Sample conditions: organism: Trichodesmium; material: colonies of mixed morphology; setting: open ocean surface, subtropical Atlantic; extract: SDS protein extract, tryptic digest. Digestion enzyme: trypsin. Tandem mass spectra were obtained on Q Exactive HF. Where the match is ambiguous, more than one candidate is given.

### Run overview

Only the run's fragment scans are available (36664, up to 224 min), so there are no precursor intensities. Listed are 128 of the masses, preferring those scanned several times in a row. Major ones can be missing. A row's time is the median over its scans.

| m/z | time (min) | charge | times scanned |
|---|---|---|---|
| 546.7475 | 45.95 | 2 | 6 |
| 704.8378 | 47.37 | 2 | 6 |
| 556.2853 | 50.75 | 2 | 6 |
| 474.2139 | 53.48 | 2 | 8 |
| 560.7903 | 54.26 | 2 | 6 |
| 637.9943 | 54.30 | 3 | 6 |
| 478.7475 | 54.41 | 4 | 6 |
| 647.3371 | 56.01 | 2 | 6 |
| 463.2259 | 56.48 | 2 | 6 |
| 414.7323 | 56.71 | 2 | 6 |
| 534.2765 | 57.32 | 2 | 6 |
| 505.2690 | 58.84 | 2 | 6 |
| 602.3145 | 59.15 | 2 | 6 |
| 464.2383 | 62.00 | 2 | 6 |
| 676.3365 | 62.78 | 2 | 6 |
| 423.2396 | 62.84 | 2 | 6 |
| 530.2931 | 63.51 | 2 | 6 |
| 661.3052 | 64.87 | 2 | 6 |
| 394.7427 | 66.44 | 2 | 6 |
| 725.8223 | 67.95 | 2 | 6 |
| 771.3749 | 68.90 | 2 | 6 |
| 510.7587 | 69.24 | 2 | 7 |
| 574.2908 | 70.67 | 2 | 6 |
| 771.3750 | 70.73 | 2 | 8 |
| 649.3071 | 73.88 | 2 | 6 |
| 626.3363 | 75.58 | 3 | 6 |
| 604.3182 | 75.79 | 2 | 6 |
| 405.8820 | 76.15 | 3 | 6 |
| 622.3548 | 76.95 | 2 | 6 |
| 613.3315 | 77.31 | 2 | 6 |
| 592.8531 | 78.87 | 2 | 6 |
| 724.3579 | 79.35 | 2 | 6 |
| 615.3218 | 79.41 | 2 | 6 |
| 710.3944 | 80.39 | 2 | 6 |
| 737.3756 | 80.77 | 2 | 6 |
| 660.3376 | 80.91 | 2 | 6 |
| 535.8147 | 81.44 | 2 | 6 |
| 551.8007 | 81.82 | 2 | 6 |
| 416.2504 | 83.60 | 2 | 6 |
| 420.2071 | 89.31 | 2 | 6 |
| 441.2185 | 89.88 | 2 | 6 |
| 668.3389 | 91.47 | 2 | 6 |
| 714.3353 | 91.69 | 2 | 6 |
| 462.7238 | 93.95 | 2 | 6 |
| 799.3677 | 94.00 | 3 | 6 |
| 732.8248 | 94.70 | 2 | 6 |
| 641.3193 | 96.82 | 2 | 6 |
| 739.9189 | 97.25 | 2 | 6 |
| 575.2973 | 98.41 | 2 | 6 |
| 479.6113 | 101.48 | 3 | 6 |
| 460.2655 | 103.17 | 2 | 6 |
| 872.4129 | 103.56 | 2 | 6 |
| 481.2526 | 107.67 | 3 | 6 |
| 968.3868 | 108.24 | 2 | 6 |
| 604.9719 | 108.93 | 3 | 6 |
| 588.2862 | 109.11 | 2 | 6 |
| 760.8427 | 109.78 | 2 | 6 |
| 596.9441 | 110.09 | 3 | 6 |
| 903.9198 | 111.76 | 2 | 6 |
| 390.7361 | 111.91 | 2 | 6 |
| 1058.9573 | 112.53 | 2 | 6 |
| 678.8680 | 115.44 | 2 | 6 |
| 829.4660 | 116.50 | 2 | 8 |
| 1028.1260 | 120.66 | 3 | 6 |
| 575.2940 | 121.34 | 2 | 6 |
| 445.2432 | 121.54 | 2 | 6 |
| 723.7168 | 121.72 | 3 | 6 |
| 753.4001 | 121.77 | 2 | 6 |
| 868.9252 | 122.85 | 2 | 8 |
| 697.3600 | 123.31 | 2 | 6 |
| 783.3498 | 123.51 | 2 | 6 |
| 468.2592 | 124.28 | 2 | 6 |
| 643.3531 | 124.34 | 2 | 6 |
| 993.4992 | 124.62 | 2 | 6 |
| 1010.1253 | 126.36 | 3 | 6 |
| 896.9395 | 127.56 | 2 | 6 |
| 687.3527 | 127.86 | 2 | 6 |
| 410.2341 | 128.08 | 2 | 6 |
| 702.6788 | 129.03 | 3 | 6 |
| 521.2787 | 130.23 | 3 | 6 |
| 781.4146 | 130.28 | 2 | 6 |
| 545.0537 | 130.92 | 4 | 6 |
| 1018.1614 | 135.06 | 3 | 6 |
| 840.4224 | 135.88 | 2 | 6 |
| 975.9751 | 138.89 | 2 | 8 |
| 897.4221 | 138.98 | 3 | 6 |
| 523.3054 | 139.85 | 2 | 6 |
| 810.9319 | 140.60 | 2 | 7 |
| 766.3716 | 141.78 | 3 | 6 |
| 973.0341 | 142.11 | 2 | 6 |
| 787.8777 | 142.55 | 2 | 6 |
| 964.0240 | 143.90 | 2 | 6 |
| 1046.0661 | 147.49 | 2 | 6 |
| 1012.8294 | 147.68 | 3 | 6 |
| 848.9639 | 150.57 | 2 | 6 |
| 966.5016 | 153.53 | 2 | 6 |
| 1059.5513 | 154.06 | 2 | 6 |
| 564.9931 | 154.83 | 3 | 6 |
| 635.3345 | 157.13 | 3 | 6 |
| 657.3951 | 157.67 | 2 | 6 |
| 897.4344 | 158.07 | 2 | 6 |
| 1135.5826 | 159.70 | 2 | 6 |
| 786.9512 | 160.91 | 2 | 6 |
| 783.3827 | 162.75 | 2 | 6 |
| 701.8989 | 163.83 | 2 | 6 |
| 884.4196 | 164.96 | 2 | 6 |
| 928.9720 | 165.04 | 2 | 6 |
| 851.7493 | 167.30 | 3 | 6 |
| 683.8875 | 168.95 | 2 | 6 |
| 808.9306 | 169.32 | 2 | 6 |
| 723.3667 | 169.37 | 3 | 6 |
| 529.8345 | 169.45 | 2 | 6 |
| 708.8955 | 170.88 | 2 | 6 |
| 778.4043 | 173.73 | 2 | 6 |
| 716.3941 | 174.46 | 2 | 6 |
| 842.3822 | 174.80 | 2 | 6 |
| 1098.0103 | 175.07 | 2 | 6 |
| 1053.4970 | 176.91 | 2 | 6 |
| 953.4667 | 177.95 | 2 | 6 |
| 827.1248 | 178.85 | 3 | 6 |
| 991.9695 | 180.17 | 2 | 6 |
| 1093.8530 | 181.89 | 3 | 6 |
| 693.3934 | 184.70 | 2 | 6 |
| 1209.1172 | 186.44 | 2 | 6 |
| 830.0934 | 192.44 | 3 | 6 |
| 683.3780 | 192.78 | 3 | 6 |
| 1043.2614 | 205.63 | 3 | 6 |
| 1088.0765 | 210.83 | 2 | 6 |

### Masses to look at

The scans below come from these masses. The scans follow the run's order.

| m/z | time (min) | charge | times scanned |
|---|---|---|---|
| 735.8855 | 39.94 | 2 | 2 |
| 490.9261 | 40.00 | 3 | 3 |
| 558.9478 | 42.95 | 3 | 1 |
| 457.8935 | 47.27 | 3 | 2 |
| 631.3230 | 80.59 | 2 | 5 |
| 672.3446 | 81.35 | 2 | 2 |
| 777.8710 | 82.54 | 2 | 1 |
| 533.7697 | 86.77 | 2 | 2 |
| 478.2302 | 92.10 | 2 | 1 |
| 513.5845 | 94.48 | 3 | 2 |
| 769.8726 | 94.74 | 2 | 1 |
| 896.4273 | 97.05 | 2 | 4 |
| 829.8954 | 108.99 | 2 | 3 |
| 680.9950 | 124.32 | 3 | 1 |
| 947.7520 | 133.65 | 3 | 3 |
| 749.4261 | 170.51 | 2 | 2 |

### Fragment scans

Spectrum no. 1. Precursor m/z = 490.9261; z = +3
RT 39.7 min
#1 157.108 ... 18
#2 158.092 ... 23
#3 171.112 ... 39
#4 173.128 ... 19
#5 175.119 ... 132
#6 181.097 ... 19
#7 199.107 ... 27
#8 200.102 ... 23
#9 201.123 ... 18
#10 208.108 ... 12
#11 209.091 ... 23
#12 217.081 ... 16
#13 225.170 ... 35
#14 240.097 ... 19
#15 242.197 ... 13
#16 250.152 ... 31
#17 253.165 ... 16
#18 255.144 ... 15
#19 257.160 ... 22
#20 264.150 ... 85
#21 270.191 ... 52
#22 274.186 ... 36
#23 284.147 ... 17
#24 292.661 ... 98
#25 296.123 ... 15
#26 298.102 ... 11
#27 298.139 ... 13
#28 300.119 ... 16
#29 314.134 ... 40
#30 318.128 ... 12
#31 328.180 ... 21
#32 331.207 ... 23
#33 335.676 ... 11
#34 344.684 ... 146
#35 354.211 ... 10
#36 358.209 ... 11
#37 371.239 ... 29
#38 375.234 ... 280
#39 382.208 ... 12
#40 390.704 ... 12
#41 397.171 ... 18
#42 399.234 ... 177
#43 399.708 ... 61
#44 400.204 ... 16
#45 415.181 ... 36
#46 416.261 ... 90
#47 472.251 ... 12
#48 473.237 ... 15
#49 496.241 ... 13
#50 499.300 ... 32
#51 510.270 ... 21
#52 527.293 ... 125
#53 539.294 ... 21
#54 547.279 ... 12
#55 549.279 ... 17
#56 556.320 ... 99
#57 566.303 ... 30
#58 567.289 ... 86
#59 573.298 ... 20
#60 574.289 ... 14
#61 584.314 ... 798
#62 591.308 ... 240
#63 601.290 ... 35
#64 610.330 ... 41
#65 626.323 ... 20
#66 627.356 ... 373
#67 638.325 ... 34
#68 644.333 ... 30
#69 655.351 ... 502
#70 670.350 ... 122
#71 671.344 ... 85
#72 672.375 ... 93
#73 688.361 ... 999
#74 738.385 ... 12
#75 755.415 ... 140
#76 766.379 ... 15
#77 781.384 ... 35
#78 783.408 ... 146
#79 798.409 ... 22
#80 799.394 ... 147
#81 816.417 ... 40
Putative peptide: RLEQGAQPTDTVR
Match confidence: secure
Identified fragments: {"y1": 175.119, "y2": 274.186, "y3": 375.234, "y5": 591.308, "y6": 688.361, "y6^2+": 344.684, "y7": 816.417, "y11^2+": 601.290, "b2": 270.191, "b3": 399.234, "b4": 527.293, "b4^2+": 264.150, "b5": 584.314, "b5^2+": 292.661, "b6": 655.351, "b6^2+": 328.180, "b7": 783.408, "y1-H2O": 157.108, "y1-NH3": 158.092, "y2-NH3": 257.160, "y3-NH3": 358.209, "y4-H2O": 472.251, "y4-NH3": 473.237, "y5-H2O": 573.298, "y6-H2O": 670.350, "y6-H2O^2+": 335.676, "y7-H2O": 798.409, "y7-NH3": 799.394, "y7-H2O^2+": 399.708, "y7-NH3^2+": 400.204, "b2-NH3": 253.165, "b3-NH3": 382.208, "b4-NH3": 510.270, "b4-H2O^2+": 255.144, "b5-H2O": 566.303, "b5-NH3": 567.289, "b5-NH3^2+": 284.147, "b6-NH3": 638.325, "b7-NH3": 766.379, "a2": 242.197, "a3": 371.239, "a4": 499.300, "a5": 556.320, "a6": 627.356, "a7": 755.415, "internal-PT-CO": 171.112, "internal-TV-CO": 173.128, "internal-PT-H2O": 181.097, "internal-PT": 199.107, "internal-AQ": 200.102, "internal-TV": 201.123, "internal-TD": 217.081, "internal-PTD-H2O": 296.123, "internal-TDT-H2O": 300.119, "internal-PTD": 314.134, "internal-TDT": 318.128, "internal-PTDT": 415.181}

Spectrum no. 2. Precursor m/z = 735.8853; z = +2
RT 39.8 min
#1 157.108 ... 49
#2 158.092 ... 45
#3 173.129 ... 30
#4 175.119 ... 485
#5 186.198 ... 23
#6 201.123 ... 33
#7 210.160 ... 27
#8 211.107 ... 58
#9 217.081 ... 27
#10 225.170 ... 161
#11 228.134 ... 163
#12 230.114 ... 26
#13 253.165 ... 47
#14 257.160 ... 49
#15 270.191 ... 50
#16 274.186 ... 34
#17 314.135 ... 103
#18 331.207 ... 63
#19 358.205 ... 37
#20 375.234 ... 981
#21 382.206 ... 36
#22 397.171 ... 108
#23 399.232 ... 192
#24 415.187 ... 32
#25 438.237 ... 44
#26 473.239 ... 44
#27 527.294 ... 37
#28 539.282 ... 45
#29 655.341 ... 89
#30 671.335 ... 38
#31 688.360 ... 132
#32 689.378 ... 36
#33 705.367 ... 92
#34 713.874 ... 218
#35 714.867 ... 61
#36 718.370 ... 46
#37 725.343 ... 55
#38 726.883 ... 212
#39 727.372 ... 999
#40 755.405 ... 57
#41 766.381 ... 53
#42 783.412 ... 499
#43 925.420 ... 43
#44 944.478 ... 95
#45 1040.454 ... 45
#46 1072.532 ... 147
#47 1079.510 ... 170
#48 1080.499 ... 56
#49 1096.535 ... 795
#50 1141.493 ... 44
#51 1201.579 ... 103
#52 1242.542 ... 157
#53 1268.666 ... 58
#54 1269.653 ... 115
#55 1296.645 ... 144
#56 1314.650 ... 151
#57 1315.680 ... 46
The same neutral mass as scan 1, at another charge and at about the same time. The peaks in common include that scan's b3, b4, b6, b7, y1, y2, y3 and y6.
Putative peptide: RLEQGAQPTDTVR
Match confidence: secure
Identified fragments: {"y1": 175.119, "y2": 274.186, "y3": 375.234, "y6": 688.360, "y9": 944.478, "y10": 1072.532, "y11": 1201.579, "y12": 1314.650, "b2": 270.191, "b3": 399.232, "b4": 527.294, "b6": 655.341, "b7": 783.412, "b10": 1096.535, "b12": 1296.645, "y1-H2O": 157.108, "y1-NH3": 158.092, "y2-NH3": 257.160, "y3-NH3": 358.205, "y4-NH3": 473.239, "y6-NH3": 671.335, "b2-NH3": 253.165, "b3-NH3": 382.206, "b7-NH3": 766.381, "b10-NH3": 1079.510, "parent-H2O^2+": 726.883, "parent-NH3^2+": 727.372, "internal-TV-CO": 173.129, "internal-TV": 201.123, "internal-TD": 217.081, "internal-PTD": 314.135}

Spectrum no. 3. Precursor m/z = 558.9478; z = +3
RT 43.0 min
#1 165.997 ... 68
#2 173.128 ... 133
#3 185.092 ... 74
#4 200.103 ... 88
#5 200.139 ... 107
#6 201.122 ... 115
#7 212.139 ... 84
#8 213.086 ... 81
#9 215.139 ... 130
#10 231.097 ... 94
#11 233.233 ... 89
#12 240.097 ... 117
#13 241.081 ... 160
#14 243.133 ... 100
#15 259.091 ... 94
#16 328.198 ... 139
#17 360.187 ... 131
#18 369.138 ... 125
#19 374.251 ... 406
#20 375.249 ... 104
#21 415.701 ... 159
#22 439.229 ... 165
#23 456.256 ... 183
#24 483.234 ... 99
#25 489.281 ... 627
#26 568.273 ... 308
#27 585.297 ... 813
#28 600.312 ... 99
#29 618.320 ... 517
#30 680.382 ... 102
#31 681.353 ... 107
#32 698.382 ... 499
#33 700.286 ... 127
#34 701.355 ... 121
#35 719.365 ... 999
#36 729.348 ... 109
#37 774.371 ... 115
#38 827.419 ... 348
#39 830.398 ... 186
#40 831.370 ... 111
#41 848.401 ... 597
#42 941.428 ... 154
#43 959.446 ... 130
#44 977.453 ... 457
Putative peptide: KAQQELEEAEDRTK
Match confidence: secure
Identified fragments: {"y6": 719.365, "y6^2+": 360.187, "y7": 848.401, "y8": 977.453, "b2": 200.139, "b3": 328.198, "b4": 456.256, "b5": 585.297, "b6": 698.382, "b7": 827.419, "y6-H2O": 701.355, "y7-H2O": 830.398, "y7-H2O^2+": 415.701, "y8-H2O": 959.446, "y12-H2O^2+": 729.348, "b4-NH3": 439.229, "b5-NH3": 568.273, "b6-NH3": 681.353, "internal-AQ": 200.103, "internal-EL-CO": 215.139, "internal-EE-CO": 231.097, "internal-EE-H2O": 241.081, "internal-EL": 243.133, "internal-EE": 259.091}

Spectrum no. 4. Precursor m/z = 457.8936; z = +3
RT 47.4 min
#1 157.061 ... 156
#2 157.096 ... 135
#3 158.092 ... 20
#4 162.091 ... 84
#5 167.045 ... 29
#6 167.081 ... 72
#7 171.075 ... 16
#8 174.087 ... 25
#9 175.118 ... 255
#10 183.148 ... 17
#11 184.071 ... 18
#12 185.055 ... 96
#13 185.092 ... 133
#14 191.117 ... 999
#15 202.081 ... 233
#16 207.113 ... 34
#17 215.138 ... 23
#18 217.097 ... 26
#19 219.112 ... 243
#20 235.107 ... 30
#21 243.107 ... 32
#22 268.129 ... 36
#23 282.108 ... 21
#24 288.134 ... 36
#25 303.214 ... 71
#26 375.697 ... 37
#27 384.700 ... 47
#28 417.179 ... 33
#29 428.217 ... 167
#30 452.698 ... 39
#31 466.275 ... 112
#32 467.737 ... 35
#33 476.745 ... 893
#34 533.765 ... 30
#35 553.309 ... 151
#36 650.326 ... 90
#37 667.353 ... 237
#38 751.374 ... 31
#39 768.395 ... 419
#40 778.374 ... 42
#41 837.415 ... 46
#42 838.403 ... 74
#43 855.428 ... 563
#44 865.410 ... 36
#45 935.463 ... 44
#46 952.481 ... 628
Putative peptide: AFSNPSTNSYKR
Match confidence: secure
Identified fragments: {"y1": 175.118, "y2": 303.214, "y3": 466.275, "y4": 553.309, "y5": 667.353, "y6": 768.395, "y6^2+": 384.700, "y7": 855.428, "y7^2+": 428.217, "y8": 952.481, "y8^2+": 476.745, "y9^2+": 533.765, "b2": 219.112, "y1-NH3": 158.092, "y5-NH3": 650.326, "y6-NH3": 751.374, "y6-H2O^2+": 375.697, "y7-H2O": 837.415, "y7-NH3": 838.403, "y8-NH3": 935.463, "y8-H2O^2+": 467.737, "b3-H2O": 288.134, "a2": 191.117, "internal-PS-CO": 157.096, "internal-PS-H2O": 167.081, "internal-SN-CO": 174.087, "internal-SN-H2O": 184.071, "internal-PS": 185.092, "internal-SN": 202.081, "internal-FS-CO": 207.113, "internal-FS-H2O": 217.097, "internal-FS": 235.107}

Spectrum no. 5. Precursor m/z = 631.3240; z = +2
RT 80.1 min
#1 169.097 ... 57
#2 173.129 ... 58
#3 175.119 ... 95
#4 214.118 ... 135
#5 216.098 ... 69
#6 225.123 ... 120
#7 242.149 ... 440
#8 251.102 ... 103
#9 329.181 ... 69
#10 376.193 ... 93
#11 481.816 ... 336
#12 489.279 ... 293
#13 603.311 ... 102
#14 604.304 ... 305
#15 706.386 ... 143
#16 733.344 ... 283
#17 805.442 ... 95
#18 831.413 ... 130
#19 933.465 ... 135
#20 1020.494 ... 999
Putative peptide: IQSSLEDISNR
Match confidence: secure
Identified fragments: {"y1": 175.119, "y3": 376.193, "y4": 489.279, "y5": 604.304, "y6": 733.344, "y8": 933.465, "y9": 1020.494, "b2": 242.149, "b3": 329.181, "b2-NH3": 225.123, "internal-QS": 216.098}

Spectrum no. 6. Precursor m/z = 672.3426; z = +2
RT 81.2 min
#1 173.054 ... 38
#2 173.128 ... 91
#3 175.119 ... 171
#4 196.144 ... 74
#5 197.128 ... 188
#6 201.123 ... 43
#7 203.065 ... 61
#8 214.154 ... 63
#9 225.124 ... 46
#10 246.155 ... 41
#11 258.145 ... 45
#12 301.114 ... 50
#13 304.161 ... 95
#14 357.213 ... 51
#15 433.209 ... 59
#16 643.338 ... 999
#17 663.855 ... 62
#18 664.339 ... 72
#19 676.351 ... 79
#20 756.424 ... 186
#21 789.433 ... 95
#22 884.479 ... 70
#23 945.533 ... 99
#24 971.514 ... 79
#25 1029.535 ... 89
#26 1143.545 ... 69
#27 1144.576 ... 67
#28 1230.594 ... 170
Putative peptide: ISDGSQIPIEQ(+0.98)R
Match confidence: secure
Identified fragments: {"y1": 175.119, "y2": 304.161, "y5": 643.338, "y6": 756.424, "y7": 884.479, "y8": 971.514, "y11": 1230.594, "b2": 201.123, "a2": 173.128, "internal-DG": 173.054, "internal-SD": 203.065}

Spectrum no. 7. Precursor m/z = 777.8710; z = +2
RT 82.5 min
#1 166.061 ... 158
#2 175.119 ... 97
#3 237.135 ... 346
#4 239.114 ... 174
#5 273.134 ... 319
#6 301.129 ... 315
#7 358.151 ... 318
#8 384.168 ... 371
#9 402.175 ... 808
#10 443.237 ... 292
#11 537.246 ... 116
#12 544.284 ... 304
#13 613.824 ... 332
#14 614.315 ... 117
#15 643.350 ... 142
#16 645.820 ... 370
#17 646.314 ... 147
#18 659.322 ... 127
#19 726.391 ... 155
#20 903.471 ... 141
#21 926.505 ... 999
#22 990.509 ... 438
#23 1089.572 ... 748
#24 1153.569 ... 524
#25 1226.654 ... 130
Putative peptide: YTHYSLM(+15.99)VTGPNR
Match confidence: secure
Identified fragments: {"y1": 175.119, "y4": 443.237, "y5": 544.284, "y6": 643.350, "y8": 903.471, "y9": 990.509, "y10": 1153.569, "y11^2+": 645.820, "b3": 402.175, "y7-CH4SO": 726.391, "y9-CH4SO": 926.505, "y10-CH4SO": 1089.572, "b3-H2O": 384.168, "internal-TH": 239.114, "internal-HY-CO": 273.134, "internal-HY": 301.129}

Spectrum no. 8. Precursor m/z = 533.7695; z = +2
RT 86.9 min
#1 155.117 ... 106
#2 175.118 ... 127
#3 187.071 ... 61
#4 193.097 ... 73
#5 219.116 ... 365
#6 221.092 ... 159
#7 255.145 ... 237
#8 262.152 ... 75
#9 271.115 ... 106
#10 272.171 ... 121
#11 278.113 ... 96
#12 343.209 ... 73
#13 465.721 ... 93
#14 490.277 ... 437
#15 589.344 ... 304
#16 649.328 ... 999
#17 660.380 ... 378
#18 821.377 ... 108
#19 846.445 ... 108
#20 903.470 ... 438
Putative peptide: YGGEAVFAPR
Match confidence: secure
Identified fragments: {"y1": 175.118, "y2": 272.171, "y3": 343.209, "y4": 490.277, "y5": 589.344, "y6": 660.380, "y8": 846.445, "y9": 903.470, "b2": 221.092, "b3": 278.113, "y2-NH3": 255.145, "a2": 193.097, "internal-GE": 187.071}

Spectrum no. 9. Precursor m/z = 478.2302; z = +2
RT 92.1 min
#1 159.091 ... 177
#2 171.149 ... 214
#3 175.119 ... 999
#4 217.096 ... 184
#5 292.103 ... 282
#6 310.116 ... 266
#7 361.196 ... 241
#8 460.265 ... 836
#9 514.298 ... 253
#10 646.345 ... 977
Putative peptide: GDHWVWR
Match confidence: secure
Identified fragments: {"y1": 175.119, "y2": 361.196, "y3": 460.265, "y4": 646.345, "b3": 310.116, "b3-H2O": 292.103, "imm(W)": 159.091}

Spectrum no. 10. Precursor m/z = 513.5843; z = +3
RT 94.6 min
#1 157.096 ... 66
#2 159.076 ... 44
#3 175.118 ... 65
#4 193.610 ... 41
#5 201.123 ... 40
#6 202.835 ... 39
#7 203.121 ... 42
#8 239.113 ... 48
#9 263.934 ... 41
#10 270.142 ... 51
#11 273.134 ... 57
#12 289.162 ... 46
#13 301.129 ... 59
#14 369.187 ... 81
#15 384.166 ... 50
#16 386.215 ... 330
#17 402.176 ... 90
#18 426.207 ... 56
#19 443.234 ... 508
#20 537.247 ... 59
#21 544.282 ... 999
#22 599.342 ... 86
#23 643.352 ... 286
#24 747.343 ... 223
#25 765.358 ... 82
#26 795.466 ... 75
Relative to scan 7, this peptide measures about 16.00 Da lighter. Shared peaks include that scan's b3, y1, y4, y5 and y6.
Putative peptide: YTHYSLMVTGPNR
Match confidence: secure
Identified fragments: {"y1": 175.118, "y2": 289.162, "y3": 386.215, "y3^2+": 193.610, "y4": 443.234, "y5": 544.282, "y6": 643.352, "b3": 402.176, "b6": 765.358, "y3-NH3": 369.187, "y4-NH3": 426.207, "b3-H2O": 384.166, "b6-H2O": 747.343, "internal-TG": 159.076, "internal-SL": 201.123, "internal-TH": 239.113, "internal-HY-CO": 273.134, "internal-HY": 301.129}

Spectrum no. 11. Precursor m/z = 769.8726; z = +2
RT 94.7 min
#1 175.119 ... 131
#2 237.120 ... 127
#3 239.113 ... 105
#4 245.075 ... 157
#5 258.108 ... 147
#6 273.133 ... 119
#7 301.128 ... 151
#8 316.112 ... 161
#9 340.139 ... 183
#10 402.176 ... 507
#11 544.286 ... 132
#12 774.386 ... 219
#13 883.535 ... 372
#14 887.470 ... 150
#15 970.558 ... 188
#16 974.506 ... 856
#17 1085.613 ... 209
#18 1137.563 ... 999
Same neutral mass as scan 10, in a different charge state and at about the same time. The peaks in common include scan 10's b3, y1 and y5.
Putative peptide: YTHYSLMVTGPNR
Match confidence: secure
Identified fragments: {"y1": 175.119, "y5": 544.286, "y7": 774.386, "y8": 887.470, "y9": 974.506, "y10": 1137.563, "b3": 402.176, "a2": 237.120, "internal-TH": 239.113, "internal-HY-CO": 273.133, "internal-HY": 301.128}

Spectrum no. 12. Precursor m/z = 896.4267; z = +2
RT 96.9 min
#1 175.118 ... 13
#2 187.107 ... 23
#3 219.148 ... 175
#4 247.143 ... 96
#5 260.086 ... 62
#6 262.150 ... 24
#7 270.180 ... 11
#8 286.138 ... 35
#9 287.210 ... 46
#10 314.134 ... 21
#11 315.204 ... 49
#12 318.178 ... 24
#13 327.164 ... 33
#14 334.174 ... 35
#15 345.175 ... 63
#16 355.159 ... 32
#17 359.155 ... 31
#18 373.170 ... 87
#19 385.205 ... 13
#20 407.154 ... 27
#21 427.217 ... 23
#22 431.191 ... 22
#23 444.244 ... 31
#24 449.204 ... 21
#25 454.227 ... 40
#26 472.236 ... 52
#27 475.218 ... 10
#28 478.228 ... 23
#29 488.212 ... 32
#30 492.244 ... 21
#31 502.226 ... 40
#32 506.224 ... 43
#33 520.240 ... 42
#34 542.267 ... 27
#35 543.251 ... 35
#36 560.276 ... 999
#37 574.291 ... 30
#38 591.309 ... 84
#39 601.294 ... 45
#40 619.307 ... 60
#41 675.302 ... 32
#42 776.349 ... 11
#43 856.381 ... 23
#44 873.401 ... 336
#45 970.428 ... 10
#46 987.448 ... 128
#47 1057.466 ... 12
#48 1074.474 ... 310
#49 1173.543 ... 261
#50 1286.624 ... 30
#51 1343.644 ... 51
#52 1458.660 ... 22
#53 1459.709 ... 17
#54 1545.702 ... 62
Putative peptide: FVSDGIVSNPTDPSNSR
Match confidence: secure
Identified fragments: {"y1": 175.118, "y2": 262.150, "y5": 560.276, "y6": 675.302, "y7": 776.349, "y8": 873.401, "y9": 987.448, "y10": 1074.474, "y11": 1173.543, "y12": 1286.624, "y13": 1343.644, "y15": 1545.702, "b2": 247.143, "b3": 334.174, "b4": 449.204, "b5": 506.224, "b6": 619.307, "y5-H2O": 542.267, "y5-NH3": 543.251, "y8-NH3": 856.381, "b4-H2O": 431.191, "b5-H2O": 488.212, "b6-H2O": 601.294, "a2": 219.148, "a5": 478.228, "a6": 591.309, "internal-VS": 187.107, "internal-SDG": 260.086, "internal-GIV": 270.180, "internal-DGI": 286.138, "internal-PTD": 314.134, "internal-VSDG": 359.155, "internal-SDGI": 373.170, "internal-DGIV": 385.205}

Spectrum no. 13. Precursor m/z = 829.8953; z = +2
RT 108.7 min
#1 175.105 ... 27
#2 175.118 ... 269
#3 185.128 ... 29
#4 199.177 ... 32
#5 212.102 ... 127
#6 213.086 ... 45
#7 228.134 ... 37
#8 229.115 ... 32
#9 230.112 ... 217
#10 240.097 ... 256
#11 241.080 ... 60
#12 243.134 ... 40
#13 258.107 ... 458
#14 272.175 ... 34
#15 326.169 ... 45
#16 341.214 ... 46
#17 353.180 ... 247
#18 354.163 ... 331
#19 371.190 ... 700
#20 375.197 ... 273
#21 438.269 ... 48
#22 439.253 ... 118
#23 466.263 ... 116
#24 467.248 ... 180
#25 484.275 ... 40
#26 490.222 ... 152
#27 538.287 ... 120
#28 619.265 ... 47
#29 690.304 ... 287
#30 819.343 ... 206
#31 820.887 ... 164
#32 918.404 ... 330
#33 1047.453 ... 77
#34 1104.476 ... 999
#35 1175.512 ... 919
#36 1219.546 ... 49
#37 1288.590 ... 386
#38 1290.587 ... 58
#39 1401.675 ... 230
Putative peptide: QELLAGEVEAEDAER
Match confidence: secure
Identified fragments: {"y1": 175.118, "y3": 375.197, "y4": 490.222, "y5": 619.265, "y6": 690.304, "y7": 819.343, "y8": 918.404, "y9": 1047.453, "y10": 1104.476, "y11": 1175.512, "y12": 1288.590, "y13": 1401.675, "b2": 258.107, "b3": 371.190, "b4": 484.275, "b2-H2O": 240.097, "b2-NH3": 241.080, "b3-H2O": 353.180, "b3-NH3": 354.163, "b4-H2O": 466.263, "b4-NH3": 467.248, "b5-NH3": 538.287, "a2": 230.112, "parent-H2O^2+": 820.887, "internal-LA": 185.128, "internal-EV": 229.115, "internal-EL": 243.134}

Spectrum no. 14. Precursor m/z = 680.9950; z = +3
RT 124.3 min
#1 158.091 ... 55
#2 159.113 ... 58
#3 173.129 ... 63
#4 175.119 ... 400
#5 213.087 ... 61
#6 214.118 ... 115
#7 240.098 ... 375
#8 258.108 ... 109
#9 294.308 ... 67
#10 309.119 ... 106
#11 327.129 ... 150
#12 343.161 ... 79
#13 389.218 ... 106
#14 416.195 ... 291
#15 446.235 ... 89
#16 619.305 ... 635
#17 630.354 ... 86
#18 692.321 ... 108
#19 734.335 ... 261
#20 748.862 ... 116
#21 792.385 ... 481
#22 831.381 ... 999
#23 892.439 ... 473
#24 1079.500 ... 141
Putative peptide: no reliable match

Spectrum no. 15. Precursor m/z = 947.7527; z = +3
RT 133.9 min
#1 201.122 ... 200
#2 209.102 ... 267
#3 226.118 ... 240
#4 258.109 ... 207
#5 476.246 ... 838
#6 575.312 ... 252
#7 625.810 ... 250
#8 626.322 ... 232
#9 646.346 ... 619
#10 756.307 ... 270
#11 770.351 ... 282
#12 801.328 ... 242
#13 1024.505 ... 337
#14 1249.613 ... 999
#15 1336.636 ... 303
Putative peptide: AHENWYNDAGEAFSPQTNYAVGGNTK
Match confidence: probable
Identified fragments: {"y5": 476.246, "y6": 575.312, "y7": 646.346, "y10": 1024.505, "y12": 1249.613, "y13": 1336.636, "b2": 209.102, "b6": 801.328, "internal-PQ": 226.118, "internal-AGE": 258.109}

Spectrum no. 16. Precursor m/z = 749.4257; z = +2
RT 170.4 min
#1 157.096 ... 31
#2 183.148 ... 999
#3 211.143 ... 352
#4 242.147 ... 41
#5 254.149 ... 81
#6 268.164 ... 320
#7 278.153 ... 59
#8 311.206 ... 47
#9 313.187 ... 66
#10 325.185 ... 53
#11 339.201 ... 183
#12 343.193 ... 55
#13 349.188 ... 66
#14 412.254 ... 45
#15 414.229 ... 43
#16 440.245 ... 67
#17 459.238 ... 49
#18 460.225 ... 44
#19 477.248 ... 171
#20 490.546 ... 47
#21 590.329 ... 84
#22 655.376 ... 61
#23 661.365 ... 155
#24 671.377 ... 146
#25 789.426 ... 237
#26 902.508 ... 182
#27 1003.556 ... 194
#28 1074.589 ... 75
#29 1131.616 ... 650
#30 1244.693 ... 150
Putative peptide: GVPIAATVQAIQAMK
Match confidence: secure
Identified fragments: {"y2": 278.153, "y3": 349.188, "y4": 477.248, "y5": 590.329, "y6": 661.365, "y7": 789.426, "y11": 1131.616, "y12": 1244.693, "y13^2+": 671.377, "b2": 157.096, "b3": 254.149, "y4-H2O": 459.238, "y4-NH3": 460.225, "internal-QAI": 313.187, "internal-VQAI": 412.254}

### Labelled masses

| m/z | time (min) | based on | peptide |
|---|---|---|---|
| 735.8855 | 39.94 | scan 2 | RLEQGAQPTDTVR |
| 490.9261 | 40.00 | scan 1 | RLEQGAQPTDTVR |
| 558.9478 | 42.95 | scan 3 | KAQQELEEAEDRTK |
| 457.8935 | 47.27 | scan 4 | AFSNPSTNSYKR |
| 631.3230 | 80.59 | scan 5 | IQSSLEDISNR |
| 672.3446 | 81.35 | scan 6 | ISDGSQIPIEQ(+0.98)R |
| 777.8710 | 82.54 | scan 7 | YTHYSLM(+15.99)VTGPNR |
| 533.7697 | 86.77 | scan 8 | YGGEAVFAPR |
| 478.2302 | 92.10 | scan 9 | GDHWVWR |
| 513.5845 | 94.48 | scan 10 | YTHYSLMVTGPNR |
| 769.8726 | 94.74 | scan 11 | YTHYSLMVTGPNR |
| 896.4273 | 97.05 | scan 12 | FVSDGIVSNPTDPSNSR |
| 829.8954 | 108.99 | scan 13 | QELLAGEVEAEDAER |
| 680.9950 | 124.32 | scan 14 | unlabelled |
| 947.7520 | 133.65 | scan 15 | AHENWYNDAGEAFSPQTNYAVGGNTK |
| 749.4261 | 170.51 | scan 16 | GVPIAATVQAIQAMK |